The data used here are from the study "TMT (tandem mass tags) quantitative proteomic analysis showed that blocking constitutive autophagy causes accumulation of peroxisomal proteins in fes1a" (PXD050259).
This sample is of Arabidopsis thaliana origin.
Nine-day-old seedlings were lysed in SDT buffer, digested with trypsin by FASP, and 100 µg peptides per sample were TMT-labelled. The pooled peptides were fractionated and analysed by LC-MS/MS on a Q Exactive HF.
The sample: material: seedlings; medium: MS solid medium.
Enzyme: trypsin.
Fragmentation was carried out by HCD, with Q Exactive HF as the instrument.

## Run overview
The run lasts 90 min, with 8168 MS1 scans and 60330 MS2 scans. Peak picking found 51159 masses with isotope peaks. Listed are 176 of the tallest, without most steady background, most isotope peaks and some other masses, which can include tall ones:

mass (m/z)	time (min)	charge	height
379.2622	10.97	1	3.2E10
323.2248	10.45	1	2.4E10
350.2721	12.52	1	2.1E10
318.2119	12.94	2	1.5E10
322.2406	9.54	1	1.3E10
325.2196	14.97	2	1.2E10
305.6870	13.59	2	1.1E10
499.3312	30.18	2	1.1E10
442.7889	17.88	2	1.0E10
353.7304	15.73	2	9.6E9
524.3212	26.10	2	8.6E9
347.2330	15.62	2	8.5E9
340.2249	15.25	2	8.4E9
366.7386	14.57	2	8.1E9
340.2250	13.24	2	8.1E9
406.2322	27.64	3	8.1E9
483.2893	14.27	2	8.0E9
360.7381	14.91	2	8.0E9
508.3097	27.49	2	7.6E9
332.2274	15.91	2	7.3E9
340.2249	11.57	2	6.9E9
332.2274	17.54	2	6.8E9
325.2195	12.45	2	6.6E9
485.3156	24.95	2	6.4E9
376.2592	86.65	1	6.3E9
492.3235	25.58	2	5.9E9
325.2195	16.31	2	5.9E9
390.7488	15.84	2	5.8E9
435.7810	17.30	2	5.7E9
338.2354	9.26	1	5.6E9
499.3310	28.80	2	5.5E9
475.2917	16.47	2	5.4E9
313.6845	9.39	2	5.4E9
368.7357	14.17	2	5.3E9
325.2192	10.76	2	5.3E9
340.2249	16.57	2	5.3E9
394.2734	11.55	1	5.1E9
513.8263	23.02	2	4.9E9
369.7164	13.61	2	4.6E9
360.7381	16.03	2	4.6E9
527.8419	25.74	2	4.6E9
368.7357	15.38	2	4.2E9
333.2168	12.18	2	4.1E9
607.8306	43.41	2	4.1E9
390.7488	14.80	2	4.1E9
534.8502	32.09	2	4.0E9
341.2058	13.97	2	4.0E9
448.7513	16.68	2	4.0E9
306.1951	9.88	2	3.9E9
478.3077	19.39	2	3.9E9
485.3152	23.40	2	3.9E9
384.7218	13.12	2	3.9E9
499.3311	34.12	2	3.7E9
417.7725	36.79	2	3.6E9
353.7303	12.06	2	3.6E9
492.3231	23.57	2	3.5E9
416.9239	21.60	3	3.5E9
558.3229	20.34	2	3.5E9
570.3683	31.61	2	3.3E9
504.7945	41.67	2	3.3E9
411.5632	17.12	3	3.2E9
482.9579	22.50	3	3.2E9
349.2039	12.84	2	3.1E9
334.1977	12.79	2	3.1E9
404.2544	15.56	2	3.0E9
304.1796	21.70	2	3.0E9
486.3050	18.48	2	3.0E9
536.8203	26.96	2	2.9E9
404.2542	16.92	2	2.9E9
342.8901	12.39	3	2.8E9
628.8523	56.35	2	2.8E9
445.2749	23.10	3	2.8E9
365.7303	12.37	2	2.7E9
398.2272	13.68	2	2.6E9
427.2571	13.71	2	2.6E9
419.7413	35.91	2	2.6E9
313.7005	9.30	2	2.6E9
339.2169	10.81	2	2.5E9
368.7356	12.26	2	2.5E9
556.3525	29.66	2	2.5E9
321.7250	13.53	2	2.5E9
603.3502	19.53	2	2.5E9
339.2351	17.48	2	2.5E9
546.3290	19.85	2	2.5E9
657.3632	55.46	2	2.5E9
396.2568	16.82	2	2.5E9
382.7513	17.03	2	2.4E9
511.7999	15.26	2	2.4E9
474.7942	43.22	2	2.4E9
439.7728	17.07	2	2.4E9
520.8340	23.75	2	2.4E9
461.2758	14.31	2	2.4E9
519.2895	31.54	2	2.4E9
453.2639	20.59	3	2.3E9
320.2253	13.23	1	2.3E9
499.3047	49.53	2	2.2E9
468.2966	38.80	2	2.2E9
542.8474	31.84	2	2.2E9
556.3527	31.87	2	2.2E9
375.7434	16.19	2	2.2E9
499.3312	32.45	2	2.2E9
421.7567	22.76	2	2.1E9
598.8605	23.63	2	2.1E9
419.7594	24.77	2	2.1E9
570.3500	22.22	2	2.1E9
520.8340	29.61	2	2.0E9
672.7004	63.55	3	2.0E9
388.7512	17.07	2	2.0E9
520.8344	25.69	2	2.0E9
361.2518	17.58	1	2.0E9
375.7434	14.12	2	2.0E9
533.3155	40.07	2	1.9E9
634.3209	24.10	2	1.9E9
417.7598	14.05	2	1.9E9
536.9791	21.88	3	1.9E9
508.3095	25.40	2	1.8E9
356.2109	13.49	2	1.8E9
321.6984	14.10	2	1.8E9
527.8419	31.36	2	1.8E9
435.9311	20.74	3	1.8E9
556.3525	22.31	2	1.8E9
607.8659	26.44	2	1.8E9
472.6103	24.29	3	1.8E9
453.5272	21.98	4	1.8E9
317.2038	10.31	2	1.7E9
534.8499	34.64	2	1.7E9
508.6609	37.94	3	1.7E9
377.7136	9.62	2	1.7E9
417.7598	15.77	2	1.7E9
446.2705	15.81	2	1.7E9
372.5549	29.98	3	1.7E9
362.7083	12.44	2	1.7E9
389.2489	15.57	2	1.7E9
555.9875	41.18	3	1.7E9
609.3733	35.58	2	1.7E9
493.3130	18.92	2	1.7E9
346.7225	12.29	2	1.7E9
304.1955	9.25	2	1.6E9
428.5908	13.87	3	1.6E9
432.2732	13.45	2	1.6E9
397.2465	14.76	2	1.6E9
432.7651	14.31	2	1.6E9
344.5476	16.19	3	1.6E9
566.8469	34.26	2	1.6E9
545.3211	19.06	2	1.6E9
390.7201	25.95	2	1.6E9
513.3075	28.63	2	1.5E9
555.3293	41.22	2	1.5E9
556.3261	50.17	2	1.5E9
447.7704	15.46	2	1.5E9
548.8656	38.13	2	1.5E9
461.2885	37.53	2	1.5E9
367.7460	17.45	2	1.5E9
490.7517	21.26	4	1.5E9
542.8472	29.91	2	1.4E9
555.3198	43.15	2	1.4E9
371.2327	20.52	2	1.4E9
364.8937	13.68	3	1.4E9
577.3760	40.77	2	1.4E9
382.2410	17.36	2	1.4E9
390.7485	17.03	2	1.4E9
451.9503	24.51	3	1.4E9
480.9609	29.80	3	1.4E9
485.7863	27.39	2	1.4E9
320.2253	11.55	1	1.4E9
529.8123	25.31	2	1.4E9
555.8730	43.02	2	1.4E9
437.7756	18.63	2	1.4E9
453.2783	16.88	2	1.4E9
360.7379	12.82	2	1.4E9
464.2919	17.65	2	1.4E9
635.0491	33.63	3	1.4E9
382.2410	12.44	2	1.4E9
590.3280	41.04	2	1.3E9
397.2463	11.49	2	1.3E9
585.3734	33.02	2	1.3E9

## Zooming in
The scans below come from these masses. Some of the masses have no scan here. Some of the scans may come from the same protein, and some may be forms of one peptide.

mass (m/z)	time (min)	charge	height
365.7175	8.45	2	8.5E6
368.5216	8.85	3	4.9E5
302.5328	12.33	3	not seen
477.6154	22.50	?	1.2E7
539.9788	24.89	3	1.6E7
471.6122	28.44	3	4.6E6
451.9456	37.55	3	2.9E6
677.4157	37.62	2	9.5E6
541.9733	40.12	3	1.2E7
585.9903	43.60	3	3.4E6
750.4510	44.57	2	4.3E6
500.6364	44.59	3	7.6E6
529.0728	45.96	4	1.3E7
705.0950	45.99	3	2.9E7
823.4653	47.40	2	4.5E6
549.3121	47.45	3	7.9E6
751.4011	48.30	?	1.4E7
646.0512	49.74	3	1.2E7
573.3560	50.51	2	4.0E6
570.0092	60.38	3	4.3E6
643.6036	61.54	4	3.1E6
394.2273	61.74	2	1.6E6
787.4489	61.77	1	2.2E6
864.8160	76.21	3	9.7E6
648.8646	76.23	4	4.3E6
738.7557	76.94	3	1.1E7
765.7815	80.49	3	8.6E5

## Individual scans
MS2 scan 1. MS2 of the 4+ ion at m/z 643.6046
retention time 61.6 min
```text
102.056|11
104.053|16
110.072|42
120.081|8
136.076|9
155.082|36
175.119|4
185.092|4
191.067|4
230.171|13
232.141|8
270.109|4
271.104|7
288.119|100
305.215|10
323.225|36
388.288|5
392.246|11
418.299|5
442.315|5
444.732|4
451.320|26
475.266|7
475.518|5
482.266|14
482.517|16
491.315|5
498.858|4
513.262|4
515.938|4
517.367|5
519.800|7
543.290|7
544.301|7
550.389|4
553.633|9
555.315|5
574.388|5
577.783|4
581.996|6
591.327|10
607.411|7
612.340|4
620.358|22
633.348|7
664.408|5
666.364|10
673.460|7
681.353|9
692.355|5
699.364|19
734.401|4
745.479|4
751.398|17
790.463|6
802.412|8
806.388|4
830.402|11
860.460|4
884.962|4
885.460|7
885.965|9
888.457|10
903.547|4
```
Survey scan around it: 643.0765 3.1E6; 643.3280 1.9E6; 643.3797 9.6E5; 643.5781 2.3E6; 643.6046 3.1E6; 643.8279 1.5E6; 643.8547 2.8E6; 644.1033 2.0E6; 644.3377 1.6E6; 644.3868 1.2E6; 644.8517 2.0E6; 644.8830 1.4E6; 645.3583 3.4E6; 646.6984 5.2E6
Proposed sequence: (+304.21)-SYGSMLDGESDELK(+304.21)K(+304.21) - probable, 90%
Fragment ions:
* 451.320 = y1
* 699.364 = b4
* 104.053 = imm. M
* 392.246 = b1
* 830.402 = b5
* 102.056 = imm. E
* 305.215 = cleaved tag
* 136.076 = imm. Y
* 681.353 = b4-H2O
* 802.412 = a5
* 555.315 = b2
* 442.315 = y2++
* 664.408 = y6++
* 498.858 = y3++

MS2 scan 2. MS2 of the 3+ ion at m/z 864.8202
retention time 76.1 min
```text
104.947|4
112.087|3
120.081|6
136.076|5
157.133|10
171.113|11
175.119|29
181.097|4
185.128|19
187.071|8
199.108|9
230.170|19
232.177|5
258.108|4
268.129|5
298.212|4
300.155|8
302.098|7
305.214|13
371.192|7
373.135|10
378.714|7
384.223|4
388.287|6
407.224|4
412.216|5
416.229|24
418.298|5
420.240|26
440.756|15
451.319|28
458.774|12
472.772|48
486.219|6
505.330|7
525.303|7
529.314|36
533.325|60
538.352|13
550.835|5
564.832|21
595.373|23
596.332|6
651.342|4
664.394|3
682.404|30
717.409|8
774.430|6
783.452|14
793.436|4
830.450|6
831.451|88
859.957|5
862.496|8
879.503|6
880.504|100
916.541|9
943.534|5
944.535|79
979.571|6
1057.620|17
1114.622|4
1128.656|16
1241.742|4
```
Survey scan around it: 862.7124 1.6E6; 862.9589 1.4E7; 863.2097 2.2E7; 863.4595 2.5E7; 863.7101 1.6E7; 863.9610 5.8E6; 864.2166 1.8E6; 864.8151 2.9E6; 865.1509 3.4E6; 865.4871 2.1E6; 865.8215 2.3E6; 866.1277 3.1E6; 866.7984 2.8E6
Proposed sequence: (+304.21)-DIPSGGIIALADADVPTSGSK(+304.21) - secure, 99%
Fragment ions:
* 880.504 = y6
* 831.451 = b6
* 944.535 = b7
* 533.325 = b2
* 682.404 = y4
* 451.319 = y1
* 420.240 = b1
* 595.373 = y3
* 185.128 = int IA
* 1057.620 = b8
* 1128.656 = b9
* 440.756 = y6++
* 783.452 = y5
* 538.352 = y2
* 305.214 = cleaved tag
* 171.113 = int GI
* 157.133 = int IA-CO
* 373.135 = int ADAD
* 916.541 = a7
* 199.108 = int PT
* 717.409 = b4
* 187.071 = int AD
* 862.496 = y6-H2O
* 300.155 = int LAD
* 371.192 = int ALAD
* 302.098 = int DAD
* 525.303 = int PSGGII
* 505.330 = a2
* 979.571 = y7
* 774.430 = b5
* 412.216 = int PSGGI
* 181.097 = int PT-H2O
* 298.212 = int IIA
* 258.108 = int ADA
* 1241.742 = b10
* 664.394 = y4-H2O

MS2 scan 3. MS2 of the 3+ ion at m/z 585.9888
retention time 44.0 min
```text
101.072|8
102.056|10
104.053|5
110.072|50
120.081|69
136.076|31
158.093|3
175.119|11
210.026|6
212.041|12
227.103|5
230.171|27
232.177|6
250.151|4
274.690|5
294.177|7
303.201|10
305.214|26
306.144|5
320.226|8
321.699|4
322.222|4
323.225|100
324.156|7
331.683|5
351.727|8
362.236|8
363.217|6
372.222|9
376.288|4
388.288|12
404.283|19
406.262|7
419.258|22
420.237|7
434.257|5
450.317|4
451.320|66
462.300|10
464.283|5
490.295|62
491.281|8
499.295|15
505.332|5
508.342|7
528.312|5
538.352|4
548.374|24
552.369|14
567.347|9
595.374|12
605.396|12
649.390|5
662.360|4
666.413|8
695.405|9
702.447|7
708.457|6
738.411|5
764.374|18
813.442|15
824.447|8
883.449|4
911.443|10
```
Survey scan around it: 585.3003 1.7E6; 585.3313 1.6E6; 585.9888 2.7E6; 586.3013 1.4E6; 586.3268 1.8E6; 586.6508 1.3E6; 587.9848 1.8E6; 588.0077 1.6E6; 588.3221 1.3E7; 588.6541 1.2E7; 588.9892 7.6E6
Proposed sequence: (+304.21)-EQSDFHLGSK(+304.21) - probable, 90%
Fragment ions:
* 120.081 = imm. F
* 451.320 = y1
* 110.072 = imm. H
* 305.214 = cleaved tag
* 764.374 = b4
* 595.374 = y3
* 911.443 = b5
* 102.056 = imm. E
* 101.072 = imm. Q
* 406.262 = a1
* 708.457 = y4
* 434.257 = b1
* 538.352 = y2
* 883.449 = a5

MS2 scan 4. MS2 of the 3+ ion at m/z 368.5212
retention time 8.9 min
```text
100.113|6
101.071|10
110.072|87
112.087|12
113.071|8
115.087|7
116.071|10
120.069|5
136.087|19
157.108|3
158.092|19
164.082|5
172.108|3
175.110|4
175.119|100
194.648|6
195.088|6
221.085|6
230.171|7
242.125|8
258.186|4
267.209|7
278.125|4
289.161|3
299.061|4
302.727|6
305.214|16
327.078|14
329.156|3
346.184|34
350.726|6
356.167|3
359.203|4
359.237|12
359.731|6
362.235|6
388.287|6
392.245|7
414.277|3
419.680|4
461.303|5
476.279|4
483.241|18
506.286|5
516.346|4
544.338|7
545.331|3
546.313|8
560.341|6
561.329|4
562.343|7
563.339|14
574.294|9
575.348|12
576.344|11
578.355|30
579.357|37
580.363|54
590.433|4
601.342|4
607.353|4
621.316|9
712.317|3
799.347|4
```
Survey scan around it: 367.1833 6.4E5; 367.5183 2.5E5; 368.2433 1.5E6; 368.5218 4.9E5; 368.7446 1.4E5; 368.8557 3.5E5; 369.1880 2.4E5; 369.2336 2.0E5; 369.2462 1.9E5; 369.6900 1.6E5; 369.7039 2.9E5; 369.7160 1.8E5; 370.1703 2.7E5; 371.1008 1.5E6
Proposed sequence: (+304.21)-SNDHGNR - secure, 99%
Fragment ions:
* 175.119 = y1
* 110.072 = imm. H
* 346.184 = y3
* 158.092 = y1-NH3
* 483.241 = y4
* 305.214 = cleaved tag
* 112.087 = imm. R-NH3
* 621.316 = b3
* 242.125 = y4++
* 392.245 = b1
* 506.286 = b2
* 712.317 = y6
* 329.156 = y3-NH3
* 289.161 = y2
* 157.108 = y1-H2O

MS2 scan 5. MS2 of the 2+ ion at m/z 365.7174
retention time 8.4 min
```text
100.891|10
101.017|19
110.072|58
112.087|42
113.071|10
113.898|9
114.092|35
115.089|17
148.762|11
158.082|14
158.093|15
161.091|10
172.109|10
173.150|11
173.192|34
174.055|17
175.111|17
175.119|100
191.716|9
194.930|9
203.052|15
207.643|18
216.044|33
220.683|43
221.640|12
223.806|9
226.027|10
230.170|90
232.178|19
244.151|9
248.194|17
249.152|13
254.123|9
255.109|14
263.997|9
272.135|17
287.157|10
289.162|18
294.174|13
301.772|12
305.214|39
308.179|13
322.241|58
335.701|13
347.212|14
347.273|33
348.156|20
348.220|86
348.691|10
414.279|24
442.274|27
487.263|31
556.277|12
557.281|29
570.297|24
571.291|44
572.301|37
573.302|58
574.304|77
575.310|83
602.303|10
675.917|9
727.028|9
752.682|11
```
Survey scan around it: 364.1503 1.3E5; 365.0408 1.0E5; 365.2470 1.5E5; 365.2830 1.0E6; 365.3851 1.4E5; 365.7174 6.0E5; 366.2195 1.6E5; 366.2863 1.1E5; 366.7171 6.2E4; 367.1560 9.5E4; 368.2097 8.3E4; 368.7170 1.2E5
Proposed sequence: unassigned

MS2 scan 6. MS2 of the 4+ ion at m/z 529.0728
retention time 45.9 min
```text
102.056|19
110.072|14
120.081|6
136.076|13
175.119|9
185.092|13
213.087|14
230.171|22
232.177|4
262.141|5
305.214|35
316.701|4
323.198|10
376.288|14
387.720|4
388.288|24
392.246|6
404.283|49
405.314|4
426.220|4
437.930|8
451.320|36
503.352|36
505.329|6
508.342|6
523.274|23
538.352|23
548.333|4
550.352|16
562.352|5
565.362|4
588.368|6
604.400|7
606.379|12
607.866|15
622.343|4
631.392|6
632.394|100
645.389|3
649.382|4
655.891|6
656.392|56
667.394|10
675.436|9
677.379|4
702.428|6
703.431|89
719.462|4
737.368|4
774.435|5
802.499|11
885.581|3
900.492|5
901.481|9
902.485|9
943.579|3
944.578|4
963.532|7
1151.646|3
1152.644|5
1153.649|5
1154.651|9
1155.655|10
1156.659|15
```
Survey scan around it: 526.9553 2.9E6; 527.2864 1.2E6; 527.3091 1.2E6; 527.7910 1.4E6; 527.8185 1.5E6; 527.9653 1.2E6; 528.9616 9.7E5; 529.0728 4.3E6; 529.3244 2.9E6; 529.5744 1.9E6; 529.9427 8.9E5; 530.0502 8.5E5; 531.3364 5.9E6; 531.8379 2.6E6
Proposed sequence: (+304.21)-VVEAVPDK(+304.21)ESK(+304.21) - secure, 99%
Fragment ions:
* 632.394 = b3
* 703.431 = b4
* 656.392 = y6++
* 404.283 = b1
* 503.352 = b2
* 451.320 = y1
* 305.214 = cleaved tag
* 538.352 = y2
* 102.056 = imm. E
* 550.352 = y4++
* 607.866 = y5++
* 213.087 = int PD
* 376.288 = a1
* 185.092 = int PD-CO
* 802.499 = b5
* 667.394 = y3
* 675.436 = a4
* 437.930 = y6+++
* 604.400 = a3
* 562.352 = int K(+304.21)E
* 774.435 = int PDK(+304.21)E
* 677.379 = int DK(+304.21)E
* 548.333 = int DK(+304.21)
* 649.382 = y3-H2O
* 645.389 = int PDK(+304.21)
Probable second peptide in the scan: (+304.21)-SLTLEDVPGHGR (3+, m/z 528.96): y1 175.119, y4 426.220, b2 505.329, y5 523.274, b3 606.379, y6 622.343, b4 719.462, y7 737.368, b6 963.532

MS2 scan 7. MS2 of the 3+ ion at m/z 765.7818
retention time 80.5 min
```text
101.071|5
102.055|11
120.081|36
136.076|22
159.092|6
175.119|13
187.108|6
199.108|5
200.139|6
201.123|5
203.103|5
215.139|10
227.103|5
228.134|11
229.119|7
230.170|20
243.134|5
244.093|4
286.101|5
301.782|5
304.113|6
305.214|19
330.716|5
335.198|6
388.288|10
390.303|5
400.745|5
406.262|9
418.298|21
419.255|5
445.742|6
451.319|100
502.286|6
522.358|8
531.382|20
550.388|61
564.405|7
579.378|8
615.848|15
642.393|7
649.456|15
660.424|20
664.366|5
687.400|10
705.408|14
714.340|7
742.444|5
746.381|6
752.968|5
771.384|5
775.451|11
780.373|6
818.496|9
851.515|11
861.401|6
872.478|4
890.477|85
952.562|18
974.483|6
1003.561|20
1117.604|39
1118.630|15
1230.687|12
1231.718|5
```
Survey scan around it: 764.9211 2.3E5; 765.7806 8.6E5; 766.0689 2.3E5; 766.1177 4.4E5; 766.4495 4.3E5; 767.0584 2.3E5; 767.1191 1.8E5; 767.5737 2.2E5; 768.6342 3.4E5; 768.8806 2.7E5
Proposed sequence: (+304.21)-ILEDDLNLITSDVVK(+304.21) - secure, 99%
Fragment ions:
* 451.319 = y1
* 890.477 = b5
* 550.388 = y2
* 1117.604 = b7
* 418.298 = b1
* 1003.561 = b6
* 531.382 = b2
* 660.424 = b3
* 305.214 = cleaved tag
* 952.562 = y6
* 649.456 = y3
* 1230.687 = b8
* 228.134 = int LN
* 775.451 = b4
* 851.515 = y5
* 102.055 = imm. E
* 215.139 = int IT
* 229.119 = int DL
* 200.139 = int LN-CO
* 304.113 = int TSD
* 201.123 = int DL-CO
* 286.101 = int TSD-H2O
* 243.134 = int LE
* 390.303 = a1

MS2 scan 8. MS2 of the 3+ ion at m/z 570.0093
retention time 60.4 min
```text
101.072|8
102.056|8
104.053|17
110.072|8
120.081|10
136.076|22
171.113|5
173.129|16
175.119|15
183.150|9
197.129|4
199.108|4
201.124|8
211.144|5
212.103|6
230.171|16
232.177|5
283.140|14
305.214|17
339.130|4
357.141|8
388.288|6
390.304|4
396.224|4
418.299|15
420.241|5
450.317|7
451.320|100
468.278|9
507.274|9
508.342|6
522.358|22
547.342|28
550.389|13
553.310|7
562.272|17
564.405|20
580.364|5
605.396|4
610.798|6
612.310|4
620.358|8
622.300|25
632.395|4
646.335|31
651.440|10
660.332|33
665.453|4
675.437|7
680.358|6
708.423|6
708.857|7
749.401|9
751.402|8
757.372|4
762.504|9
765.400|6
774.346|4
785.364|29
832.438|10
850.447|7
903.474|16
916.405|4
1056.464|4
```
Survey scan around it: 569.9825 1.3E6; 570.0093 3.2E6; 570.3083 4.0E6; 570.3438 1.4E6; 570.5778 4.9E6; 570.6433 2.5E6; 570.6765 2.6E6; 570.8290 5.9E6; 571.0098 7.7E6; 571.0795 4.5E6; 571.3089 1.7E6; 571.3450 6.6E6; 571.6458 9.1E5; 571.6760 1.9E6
Proposed sequence: (+304.21)-IEPGSDLQIK(+304.21) - secure, 99%
Fragment ions:
* 451.320 = y1
* 547.342 = b2
* 564.405 = y2
* 305.214 = cleaved tag
* 903.474 = b6
* 418.299 = b1
* 102.056 = imm. E
* 357.141 = int PGSD
* 101.072 = imm. Q
* 675.437 = y3-NH3
* 390.304 = a1

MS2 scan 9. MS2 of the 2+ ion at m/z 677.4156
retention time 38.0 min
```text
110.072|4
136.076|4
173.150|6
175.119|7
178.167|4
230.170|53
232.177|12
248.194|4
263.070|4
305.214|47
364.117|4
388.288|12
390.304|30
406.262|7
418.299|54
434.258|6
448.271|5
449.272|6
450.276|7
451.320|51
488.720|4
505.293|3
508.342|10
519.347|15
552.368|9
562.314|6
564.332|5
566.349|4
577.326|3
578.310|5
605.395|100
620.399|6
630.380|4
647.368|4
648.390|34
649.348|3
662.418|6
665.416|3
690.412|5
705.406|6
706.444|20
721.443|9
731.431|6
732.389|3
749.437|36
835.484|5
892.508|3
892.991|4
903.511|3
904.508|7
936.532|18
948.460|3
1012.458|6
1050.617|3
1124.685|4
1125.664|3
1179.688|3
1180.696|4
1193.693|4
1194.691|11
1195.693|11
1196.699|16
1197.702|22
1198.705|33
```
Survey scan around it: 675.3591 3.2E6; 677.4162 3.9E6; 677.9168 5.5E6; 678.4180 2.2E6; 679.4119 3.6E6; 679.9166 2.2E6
Proposed sequence: (+304.21)-ITETPGK(+304.21) - secure, 99%
Fragment ions:
* 605.395 = y3
* 418.299 = b1
* 451.320 = y1
* 305.214 = cleaved tag
* 749.437 = b4
* 648.390 = b3
* 390.304 = a1
* 706.444 = y4
* 936.532 = y6
* 519.347 = b2
* 508.342 = y2
* 721.443 = a4
* 620.399 = a3
* 731.431 = b4-H2O
* 835.484 = y5
* 630.380 = b3-H2O
* 903.511 = b6

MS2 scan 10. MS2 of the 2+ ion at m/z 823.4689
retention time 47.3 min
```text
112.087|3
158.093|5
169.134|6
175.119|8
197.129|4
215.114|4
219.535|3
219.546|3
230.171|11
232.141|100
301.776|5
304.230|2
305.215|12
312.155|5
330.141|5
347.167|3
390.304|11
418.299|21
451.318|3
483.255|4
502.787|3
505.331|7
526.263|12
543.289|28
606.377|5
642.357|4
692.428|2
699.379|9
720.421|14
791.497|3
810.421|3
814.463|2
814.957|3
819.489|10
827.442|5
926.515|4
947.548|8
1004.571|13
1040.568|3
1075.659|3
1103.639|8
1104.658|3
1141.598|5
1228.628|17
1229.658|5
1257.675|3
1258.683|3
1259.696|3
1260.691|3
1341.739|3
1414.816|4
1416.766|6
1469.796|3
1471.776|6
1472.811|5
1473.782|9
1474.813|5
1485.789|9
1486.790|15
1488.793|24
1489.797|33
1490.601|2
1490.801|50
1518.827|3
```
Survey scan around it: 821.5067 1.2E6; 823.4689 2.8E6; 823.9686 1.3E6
Proposed sequence: (+304.21)-LSTNVQGVPVDGR - probable, 90%
Fragment ions:
* 232.141 = y2
* 543.289 = y5
* 418.299 = b1
* 1228.628 = y12
* 720.421 = b4
* 1004.571 = b7
* 305.215 = cleaved tag
* 526.263 = y5-NH3
* 390.304 = a1
* 819.489 = b5
* 699.379 = y7
* 175.119 = y1
* 1103.639 = b8
* 947.548 = b6
* 505.331 = b2
* 169.134 = int VP-CO
* 158.093 = y1-NH3
* 330.141 = y3-NH3
* 1141.598 = y11
* 606.377 = b3
* 312.155 = int PVD
* 827.442 = y8
* 926.515 = y9
* 215.114 = y2-NH3
* 197.129 = int VP
* 642.357 = y6
* 791.497 = a5
* 347.167 = y3
* 112.087 = imm. R-NH3
* 814.957 = p-NH3++
* 814.463 = p-H2O++
* 692.428 = a4

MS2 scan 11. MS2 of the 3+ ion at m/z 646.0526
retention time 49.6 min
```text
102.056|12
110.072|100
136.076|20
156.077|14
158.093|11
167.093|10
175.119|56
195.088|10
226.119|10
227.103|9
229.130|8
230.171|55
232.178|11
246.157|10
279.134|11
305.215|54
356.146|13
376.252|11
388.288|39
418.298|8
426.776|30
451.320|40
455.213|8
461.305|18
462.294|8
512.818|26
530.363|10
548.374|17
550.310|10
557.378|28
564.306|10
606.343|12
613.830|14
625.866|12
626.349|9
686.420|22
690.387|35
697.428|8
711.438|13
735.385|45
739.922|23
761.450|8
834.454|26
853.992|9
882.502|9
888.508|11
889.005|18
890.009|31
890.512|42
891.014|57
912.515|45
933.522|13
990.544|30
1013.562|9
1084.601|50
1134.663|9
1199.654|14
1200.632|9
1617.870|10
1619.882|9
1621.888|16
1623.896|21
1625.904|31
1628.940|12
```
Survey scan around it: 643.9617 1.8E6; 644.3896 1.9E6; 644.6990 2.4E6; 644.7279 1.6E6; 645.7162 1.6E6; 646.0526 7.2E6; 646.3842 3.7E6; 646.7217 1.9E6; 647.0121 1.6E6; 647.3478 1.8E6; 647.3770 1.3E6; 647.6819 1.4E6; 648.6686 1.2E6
Proposed sequence: (+304.21)-K(+304.21)DATPEEVLVAR - secure, 99%
Fragment ions:
* 175.119 = y1
* 305.215 = cleaved tag
* 1084.601 = y10
* 912.515 = y8
* 690.387 = b7++
* 426.776 = b2++
* 557.378 = y5
* 512.818 = b4++
* 739.922 = b8++
* 686.420 = y6
* 356.146 = int PEE
* 625.866 = b6++
* 102.056 = imm. E
* 158.093 = y1-NH3
* 246.157 = y2
* 1013.562 = y9
* 455.213 = int PEEV
* 462.294 = b3++
* 229.130 = y2-NH3

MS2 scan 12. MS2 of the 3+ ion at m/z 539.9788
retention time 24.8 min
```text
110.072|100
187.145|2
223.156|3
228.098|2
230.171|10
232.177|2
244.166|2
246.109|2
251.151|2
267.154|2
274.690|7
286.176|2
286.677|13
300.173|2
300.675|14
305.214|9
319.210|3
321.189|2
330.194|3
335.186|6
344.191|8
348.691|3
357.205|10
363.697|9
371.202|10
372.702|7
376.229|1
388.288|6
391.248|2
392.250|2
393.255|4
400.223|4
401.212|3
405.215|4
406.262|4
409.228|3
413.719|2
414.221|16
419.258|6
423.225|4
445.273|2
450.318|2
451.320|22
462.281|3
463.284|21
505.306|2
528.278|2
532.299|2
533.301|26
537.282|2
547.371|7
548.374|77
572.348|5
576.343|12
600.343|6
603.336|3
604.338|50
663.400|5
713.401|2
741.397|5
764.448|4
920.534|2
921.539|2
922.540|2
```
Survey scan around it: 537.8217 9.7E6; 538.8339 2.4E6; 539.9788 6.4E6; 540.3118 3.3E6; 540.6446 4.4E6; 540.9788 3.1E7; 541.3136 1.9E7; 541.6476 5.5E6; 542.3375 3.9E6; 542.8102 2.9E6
Proposed sequence: (+304.21)-NNAHITDPK(+304.21) - secure, 99%
Fragment ions:
* 110.072 = imm. H
* 548.374 = y2
* 604.338 = b3
* 533.301 = b2
* 451.320 = y1
* 576.343 = a3
* 371.202 = b4++
* 305.214 = cleaved tag
* 274.690 = y2++
* 600.343 = y8++
* 419.258 = b1
* 663.400 = y3
* 741.397 = b4
* 764.448 = y4
* 223.156 = int HI-CO
* 505.306 = a2
* 713.401 = a4
* 251.151 = int HI

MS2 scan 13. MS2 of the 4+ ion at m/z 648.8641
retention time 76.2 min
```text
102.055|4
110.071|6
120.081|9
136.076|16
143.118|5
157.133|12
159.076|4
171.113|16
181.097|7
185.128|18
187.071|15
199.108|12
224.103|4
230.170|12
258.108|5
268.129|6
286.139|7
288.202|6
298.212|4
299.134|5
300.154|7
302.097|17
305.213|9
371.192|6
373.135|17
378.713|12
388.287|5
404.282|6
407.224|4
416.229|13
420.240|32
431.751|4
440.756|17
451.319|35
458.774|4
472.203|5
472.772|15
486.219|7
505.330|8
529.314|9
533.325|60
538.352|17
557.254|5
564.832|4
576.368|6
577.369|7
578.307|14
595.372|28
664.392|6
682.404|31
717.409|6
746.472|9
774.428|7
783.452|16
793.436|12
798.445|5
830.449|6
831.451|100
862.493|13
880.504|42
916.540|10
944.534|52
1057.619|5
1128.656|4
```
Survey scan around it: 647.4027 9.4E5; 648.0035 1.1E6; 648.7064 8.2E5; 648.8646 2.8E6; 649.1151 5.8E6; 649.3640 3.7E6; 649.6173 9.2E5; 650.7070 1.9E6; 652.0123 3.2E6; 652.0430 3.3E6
Same neutral mass as scan 2, at another charge and at about the same time. The peaks in common include scan 2's b9, y1, y2, y3, y4, y5, y6 and y6++.
Proposed sequence: (+304.21)-DIPSGGIIALADADVPTSGSK(+304.21) - secure, 99%
Fragment ions:
* 831.451 = b6
* 533.325 = b2
* 944.534 = b7
* 880.504 = y6
* 451.319 = y1
* 420.240 = b1
* 682.404 = y4
* 595.372 = y3
* 185.128 = int IA
* 538.352 = y2
* 373.135 = int ADAD
* 440.756 = y6++
* 302.097 = int DAD
* 171.113 = int GI
* 783.452 = y5
* 187.071 = int AD
* 862.493 = y6-H2O
* 157.133 = int IA-CO
* 199.108 = int PT
* 916.540 = a7
* 305.213 = cleaved tag
* 505.330 = a2
* 286.139 = int ADV
* 181.097 = int PT-H2O
* 774.428 = b5
* 300.154 = int LAD
* 717.409 = b4
* 371.192 = int ALAD
* 664.392 = y4-H2O
* 258.108 = int ADA
* 299.134 = int PSGG
* 143.118 = int GI-CO
* 1057.619 = b8
* 159.076 = int AD-CO
* 431.751 = y6-H2O++
* 298.212 = int IIA
* 1128.656 = b9

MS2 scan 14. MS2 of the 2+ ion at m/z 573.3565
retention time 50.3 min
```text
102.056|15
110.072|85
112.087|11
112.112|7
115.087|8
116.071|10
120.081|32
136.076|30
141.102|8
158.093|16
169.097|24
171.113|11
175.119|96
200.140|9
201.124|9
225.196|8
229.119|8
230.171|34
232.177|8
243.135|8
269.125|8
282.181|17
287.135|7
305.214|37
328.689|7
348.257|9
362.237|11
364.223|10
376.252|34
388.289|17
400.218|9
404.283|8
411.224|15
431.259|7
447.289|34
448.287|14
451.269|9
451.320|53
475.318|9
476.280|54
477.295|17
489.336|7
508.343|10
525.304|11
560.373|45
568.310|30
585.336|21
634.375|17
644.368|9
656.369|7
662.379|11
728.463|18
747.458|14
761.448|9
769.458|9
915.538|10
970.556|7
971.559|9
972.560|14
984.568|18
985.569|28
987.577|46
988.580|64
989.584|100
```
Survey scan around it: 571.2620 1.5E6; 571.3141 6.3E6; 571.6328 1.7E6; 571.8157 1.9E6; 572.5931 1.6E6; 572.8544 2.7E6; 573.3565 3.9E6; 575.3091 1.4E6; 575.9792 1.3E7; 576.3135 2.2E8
Proposed sequence: (+304.21)-AALPALER at M+1 - probable, 95%
Fragment ions:
* 175.119 = y1
* 560.373 = b3
* 305.214 = cleaved tag
* 376.252 = b1
* 447.289 = b2
* 568.310 = y5-NH3
* 585.336 = y5
* 728.463 = b5
* 282.181 = int ALP
* 158.093 = y1-NH3
* 102.056 = imm. E
* 411.224 = int PALE
* 112.087 = imm. R-NH3
* 769.458 = y7
* 348.257 = a1
* 400.218 = y3-NH3
* 287.135 = y2-NH3

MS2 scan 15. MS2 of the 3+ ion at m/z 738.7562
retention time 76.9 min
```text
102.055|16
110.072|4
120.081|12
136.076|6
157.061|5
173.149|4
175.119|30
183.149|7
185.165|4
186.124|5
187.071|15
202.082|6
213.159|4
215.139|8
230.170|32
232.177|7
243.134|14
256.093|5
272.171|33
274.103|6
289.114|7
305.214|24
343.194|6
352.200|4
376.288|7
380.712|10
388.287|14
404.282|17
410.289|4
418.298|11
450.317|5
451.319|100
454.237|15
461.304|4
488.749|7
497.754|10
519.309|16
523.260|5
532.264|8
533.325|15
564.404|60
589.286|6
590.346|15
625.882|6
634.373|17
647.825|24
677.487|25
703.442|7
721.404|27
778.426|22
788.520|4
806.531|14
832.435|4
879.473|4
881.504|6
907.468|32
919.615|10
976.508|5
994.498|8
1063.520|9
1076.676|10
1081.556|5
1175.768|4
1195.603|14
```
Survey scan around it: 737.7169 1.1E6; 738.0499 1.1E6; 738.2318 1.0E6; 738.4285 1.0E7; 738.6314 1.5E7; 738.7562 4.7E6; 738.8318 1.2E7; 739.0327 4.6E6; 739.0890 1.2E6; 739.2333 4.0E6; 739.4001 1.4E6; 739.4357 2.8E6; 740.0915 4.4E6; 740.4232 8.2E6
Proposed sequence: (+304.21)-LDTSGESSNVLELIK(+304.21) at M+1 - secure, 99%
Fragment ions:
* 451.319 = y1
* 564.404 = y2
* 907.468 = b6
* 721.404 = b4
* 677.487 = y3
* 305.214 = cleaved tag
* 778.426 = b5
* 634.373 = b3
* 102.055 = imm. E
* 533.325 = b2
* 187.071 = int GE
* 806.531 = y4
* 243.134 = int LE
* 418.298 = b1
* 919.615 = y5
* 1063.520 = b8-H2O
* 215.139 = int LE-CO
* 994.498 = b7
* 289.114 = int SSN
* 274.103 = int SGE
* 202.082 = int SN
* 256.093 = int SGE-H2O
* 788.520 = y4-H2O
* 185.165 = int VL-CO
* 213.159 = int VL
* 879.473 = a6

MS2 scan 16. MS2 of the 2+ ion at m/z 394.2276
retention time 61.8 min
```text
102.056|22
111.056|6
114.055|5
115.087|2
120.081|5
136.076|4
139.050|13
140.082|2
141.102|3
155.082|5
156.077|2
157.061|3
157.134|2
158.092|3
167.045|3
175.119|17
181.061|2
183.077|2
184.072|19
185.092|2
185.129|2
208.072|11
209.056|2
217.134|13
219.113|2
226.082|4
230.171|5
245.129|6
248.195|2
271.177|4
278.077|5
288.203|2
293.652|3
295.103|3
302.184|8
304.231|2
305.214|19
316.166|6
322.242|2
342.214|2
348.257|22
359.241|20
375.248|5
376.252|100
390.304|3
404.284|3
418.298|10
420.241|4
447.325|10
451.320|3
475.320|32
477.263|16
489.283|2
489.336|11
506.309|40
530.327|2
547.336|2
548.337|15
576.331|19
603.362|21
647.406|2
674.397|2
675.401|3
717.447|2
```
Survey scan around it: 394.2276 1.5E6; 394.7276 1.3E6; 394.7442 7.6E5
Proposed sequence: (+42.01)-AAPFALR - secure, 99%
Fragment ions:
* 506.309 = y4
* 603.362 = y5
* 359.241 = y3
* 175.119 = y1
* 302.184 = y5++
* 316.166 = int APF
* 120.081 = imm. F
* 114.055 = b1
* 271.177 = y2-NH3
* 158.092 = y1-NH3
* 185.092 = b2
* 342.214 = y3-NH3
* 288.203 = y2
* 489.283 = y4-NH3
* 674.397 = y6

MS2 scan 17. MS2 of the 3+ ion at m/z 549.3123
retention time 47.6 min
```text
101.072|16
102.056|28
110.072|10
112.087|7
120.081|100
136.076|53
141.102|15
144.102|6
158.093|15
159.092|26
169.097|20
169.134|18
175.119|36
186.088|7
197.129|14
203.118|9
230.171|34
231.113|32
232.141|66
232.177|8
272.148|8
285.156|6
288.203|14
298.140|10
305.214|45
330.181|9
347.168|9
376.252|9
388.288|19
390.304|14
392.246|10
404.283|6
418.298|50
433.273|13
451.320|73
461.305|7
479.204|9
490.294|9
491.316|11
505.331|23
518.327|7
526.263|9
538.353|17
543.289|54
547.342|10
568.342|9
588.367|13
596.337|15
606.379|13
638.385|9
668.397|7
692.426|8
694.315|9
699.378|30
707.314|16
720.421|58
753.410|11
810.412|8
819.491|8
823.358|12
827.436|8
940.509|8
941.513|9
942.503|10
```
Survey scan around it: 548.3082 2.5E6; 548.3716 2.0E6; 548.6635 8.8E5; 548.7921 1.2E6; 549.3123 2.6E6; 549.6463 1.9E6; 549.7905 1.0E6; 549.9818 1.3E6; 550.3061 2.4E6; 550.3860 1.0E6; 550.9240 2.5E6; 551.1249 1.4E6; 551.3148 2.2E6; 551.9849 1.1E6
Same neutral mass as scan 10, in a different charge state and at about the same time. Recurring here: scan 10's b4, b5, y1, y2, y3, y5, y7 and y8.
Proposed sequence: (+304.21)-LSTNVQGVPVDGR - secure, 99%
Fragment ions:
* 232.141 = y2
* 720.421 = b4
* 543.289 = y5
* 418.298 = b1
* 305.214 = cleaved tag
* 175.119 = y1
* 699.378 = y7
* 505.331 = b2
* 101.072 = imm. Q
* 158.093 = y1-NH3
* 390.304 = a1
* 606.379 = b3
* 588.367 = b3-H2O
* 526.263 = y5-NH3
* 347.168 = y3
* 692.426 = a4
* 810.412 = y8-NH3
* 827.436 = y8
* 272.148 = y5++
* 819.491 = b5
* 112.087 = imm. R-NH3
* 285.156 = int VQG

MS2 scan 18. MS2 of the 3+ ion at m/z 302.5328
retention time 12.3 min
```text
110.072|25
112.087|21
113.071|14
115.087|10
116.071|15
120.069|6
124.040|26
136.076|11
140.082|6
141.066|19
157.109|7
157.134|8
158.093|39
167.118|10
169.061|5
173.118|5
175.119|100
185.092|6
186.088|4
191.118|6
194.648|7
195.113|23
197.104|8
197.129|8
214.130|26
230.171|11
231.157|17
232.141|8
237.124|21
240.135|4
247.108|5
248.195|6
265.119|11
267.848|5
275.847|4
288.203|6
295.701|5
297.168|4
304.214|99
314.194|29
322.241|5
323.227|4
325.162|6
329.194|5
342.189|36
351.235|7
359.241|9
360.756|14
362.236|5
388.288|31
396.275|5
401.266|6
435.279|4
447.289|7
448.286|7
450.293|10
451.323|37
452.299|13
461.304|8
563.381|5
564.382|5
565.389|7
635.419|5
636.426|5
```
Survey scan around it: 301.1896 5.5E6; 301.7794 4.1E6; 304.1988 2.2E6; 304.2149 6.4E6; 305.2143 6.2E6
Proposed sequence: no confident match

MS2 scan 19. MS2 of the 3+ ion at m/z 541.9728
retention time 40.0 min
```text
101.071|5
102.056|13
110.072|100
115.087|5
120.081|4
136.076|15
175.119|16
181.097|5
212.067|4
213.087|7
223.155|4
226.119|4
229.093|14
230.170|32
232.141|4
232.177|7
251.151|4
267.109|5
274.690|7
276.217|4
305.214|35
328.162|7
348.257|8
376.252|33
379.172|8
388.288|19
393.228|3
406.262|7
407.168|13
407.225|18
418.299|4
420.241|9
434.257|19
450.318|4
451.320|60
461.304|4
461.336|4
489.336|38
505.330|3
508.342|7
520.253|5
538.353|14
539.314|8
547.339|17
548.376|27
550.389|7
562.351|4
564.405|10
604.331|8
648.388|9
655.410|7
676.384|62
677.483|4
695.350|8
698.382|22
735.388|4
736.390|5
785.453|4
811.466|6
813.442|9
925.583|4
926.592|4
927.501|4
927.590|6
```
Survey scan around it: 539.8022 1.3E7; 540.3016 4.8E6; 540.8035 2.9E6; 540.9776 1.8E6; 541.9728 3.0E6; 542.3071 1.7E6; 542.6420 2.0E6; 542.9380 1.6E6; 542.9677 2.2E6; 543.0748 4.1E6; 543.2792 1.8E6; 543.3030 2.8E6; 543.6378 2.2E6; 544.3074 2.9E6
Proposed sequence: (+304.21)-ELEHIC(+57.02)SK(+304.21) - secure, 99%
Fragment ions:
* 110.072 = imm. H
* 676.384 = b3
* 451.320 = y1
* 305.214 = cleaved tag
* 698.382 = y3
* 434.257 = b1
* 407.225 = b4++
* 547.339 = b2
* 538.353 = y2
* 102.056 = imm. E
* 648.388 = a3
* 813.442 = b4
* 406.262 = a1
* 811.466 = y4
* 267.109 = int EH
* 223.155 = int HI-CO
* 251.151 = int HI

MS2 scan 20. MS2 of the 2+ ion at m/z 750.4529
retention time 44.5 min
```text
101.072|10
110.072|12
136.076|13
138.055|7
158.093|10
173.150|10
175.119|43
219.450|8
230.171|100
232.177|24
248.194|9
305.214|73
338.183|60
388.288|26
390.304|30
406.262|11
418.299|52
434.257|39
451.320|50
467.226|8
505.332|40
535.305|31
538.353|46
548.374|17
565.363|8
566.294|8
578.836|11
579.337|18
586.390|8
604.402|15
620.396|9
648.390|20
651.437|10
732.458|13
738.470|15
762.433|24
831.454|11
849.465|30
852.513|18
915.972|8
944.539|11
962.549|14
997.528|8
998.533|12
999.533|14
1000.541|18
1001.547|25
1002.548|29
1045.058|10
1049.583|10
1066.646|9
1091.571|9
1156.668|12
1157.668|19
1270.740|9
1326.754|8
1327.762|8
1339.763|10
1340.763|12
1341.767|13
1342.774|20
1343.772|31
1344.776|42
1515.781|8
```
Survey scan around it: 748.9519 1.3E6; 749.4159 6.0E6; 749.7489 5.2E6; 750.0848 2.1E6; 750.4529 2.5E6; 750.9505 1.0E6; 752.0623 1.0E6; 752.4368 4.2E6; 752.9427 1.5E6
Proposed sequence: (+304.21)-ETINSISK(+304.21) - secure, 99%
Fragment ions:
* 305.214 = cleaved tag
* 451.320 = y1
* 538.353 = y2
* 434.257 = b1
* 535.305 = b2
* 849.465 = b5
* 762.433 = b4
* 648.390 = b3
* 852.513 = y5
* 738.470 = y4
* 962.549 = b6
* 406.262 = a1
* 944.539 = b6-H2O
* 831.454 = b5-H2O
* 1049.583 = b7
* 651.437 = y3
* 1066.646 = y7
* 620.396 = a3
Probable second peptide in the scan: (+304.21)-ISVQNEDGTK(+304.21)VEYR (3+, m/z 749.41): y1 175.119, y2 338.183, y3 467.226, b2 505.332, y4 566.294, b3 604.402, b4 732.458, y7 1156.668

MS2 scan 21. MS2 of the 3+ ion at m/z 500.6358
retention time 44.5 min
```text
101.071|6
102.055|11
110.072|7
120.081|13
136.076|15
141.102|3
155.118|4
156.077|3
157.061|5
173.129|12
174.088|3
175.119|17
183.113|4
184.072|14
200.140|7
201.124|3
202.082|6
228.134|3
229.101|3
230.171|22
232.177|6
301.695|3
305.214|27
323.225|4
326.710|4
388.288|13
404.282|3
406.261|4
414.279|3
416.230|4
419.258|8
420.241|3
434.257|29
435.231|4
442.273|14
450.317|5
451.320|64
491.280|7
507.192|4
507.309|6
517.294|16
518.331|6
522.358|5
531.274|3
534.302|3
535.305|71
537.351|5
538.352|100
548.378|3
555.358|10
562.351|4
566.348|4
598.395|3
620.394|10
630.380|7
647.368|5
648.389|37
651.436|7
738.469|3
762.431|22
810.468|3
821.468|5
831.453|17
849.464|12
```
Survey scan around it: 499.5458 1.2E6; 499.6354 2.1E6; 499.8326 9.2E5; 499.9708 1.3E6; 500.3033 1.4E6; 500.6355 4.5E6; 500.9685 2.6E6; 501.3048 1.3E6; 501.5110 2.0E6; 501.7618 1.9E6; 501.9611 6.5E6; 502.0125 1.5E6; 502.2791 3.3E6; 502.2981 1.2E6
The same neutral mass as scan 20, in a different charge state and at about the same time. The peaks in common include scan 20's b2, b3, b4, b5, y1, y2, y3 and y4.
Proposed sequence: (+304.21)-ETINSISK(+304.21) - secure, 99%
Fragment ions:
* 538.352 = y2
* 535.305 = b2
* 451.320 = y1
* 648.389 = b3
* 434.257 = b1
* 305.214 = cleaved tag
* 762.431 = b4
* 831.453 = b5-H2O
* 517.294 = b2-H2O
* 184.072 = int NS-H2O
* 849.464 = b5
* 173.129 = int SI-CO
* 102.055 = imm. E
* 620.394 = a3
* 200.140 = int IN-CO
* 651.436 = y3
* 630.380 = b3-H2O
* 507.309 = a2
* 202.082 = int NS
* 821.468 = a5
* 406.261 = a1
* 183.113 = int SI-H2O
* 228.134 = int IN
* 201.124 = int SI
* 738.469 = y4
* 174.088 = int NS-CO

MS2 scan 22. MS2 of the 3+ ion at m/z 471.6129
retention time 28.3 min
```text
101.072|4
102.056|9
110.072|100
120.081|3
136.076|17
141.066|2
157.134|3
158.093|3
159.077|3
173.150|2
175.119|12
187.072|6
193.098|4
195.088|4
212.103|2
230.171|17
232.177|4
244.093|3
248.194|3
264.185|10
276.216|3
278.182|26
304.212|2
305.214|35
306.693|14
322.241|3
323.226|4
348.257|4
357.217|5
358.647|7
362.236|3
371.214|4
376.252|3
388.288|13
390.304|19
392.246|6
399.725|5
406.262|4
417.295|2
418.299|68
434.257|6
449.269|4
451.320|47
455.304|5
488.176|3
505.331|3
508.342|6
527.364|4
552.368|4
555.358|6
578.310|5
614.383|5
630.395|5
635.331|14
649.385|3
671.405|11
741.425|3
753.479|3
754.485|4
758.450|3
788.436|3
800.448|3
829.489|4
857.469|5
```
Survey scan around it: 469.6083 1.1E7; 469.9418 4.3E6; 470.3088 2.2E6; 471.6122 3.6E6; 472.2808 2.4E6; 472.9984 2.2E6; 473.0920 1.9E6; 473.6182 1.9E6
Proposed sequence: (+304.21)-LHGEGYK(+304.21) at M+1 - secure, 99%
Fragment ions:
* 110.072 = imm. H
* 418.299 = b1
* 451.320 = y1
* 305.214 = cleaved tag
* 278.182 = b2++
* 390.304 = a1
* 136.076 = imm. Y
* 306.693 = b3++
* 671.405 = y3
* 102.056 = imm. E
* 555.358 = b2
* 187.072 = int GE
* 399.725 = b5++
* 857.469 = y5
* 614.383 = y2
* 527.364 = a2
* 371.214 = b4++
* 195.088 = int HG
* 159.077 = int GE-CO
* 244.093 = int GEG
* 741.425 = b4
* 800.448 = y4

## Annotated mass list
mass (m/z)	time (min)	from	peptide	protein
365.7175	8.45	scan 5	unlabelled	-
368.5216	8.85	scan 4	(+304.21)-SNDHGNR	GWD3
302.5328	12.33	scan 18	unlabelled	-
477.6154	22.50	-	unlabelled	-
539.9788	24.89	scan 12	(+304.21)-NNAHITDPK(+304.21)	At3g12260
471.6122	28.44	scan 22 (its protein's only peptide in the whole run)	(+304.21)-LHGEGYK(+304.21) at M+1	STR10 (rests on one peptide)
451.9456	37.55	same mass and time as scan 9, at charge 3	(+304.21)-ITETPGK(+304.21)	GWD3
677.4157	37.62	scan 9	(+304.21)-ITETPGK(+304.21)	GWD3
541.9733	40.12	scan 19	(+304.21)-ELEHIC(+57.02)SK(+304.21)	GWD3
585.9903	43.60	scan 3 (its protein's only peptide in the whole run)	(+304.21)-EQSDFHLGSK(+304.21)	At5g12440 (rests on one peptide)
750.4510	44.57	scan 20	(+304.21)-ETINSISK(+304.21)	GWD3
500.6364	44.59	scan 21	(+304.21)-ETINSISK(+304.21)	GWD3
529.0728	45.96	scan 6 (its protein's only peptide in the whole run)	(+304.21)-VVEAVPDK(+304.21)ESK(+304.21)	STR10 (rests on one peptide)
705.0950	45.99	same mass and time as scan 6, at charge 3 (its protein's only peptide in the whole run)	(+304.21)-VVEAVPDK(+304.21)ESK(+304.21)	STR10 (rests on one peptide)
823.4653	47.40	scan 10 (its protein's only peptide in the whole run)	(+304.21)-LSTNVQGVPVDGR	ISPE (rests on one peptide)
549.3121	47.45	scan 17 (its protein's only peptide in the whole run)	(+304.21)-LSTNVQGVPVDGR	ISPE (rests on one peptide)
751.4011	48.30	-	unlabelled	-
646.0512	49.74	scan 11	(+304.21)-K(+304.21)DATPEEVLVAR	GWD3
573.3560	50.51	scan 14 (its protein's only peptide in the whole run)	(+304.21)-AALPALER at M+1	IMPA6 (rests on one peptide)
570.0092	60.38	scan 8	(+304.21)-IEPGSDLQIK(+304.21)	MED14
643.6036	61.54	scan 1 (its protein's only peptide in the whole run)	(+304.21)-SYGSMLDGESDELK(+304.21)K(+304.21)	Transmembrane CLPTM1 family protein (A0A5S9Y6K4) (rests on one peptide)
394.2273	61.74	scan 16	(+42.01)-AAPFALR	At3g12260
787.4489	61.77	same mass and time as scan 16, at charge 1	(+42.01)-AAPFALR	At3g12260
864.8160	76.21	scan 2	(+304.21)-DIPSGGIIALADADVPTSGSK(+304.21)	GWD3
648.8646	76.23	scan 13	(+304.21)-DIPSGGIIALADADVPTSGSK(+304.21)	GWD3
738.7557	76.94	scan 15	(+304.21)-LDTSGESSNVLELIK(+304.21) at M+1	GWD3
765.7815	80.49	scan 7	(+304.21)-ILEDDLNLITSDVVK(+304.21)	MED14

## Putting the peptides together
- Scans 2, 4, 9, 11, 13, 15, 19, 20 and 21: 7 peptides of Phosphoglucan, water dikinase, chloroplastic (GWD3, Q6ZY51). These scans cover residues 228-234, 325-344, 410-416, 470-484, 859-879 and 968-975 of its 1196 residues.
- Scans 6 and 22: 2 peptides of Rhodanese-like domain-containing protein 10 (STR10, Q9SR92). These scans cover residues 127-137 and 155-161 of its 214 residues.
- Scans 7 and 8: 2 peptides of Mediator of RNA polymerase II transcription subunit 14 (MED14, Q9SR02). These scans cover residues 328-337 and 585-599 of its 1703 residues.
- Scans 12 and 16: 2 peptides of NADH dehydrogenase [ubiquinone] 1 alpha subcomplex subunit 6 (At3g12260, Q9LHI0). These scans cover residues 2-8 and 65-73 of its 133 residues.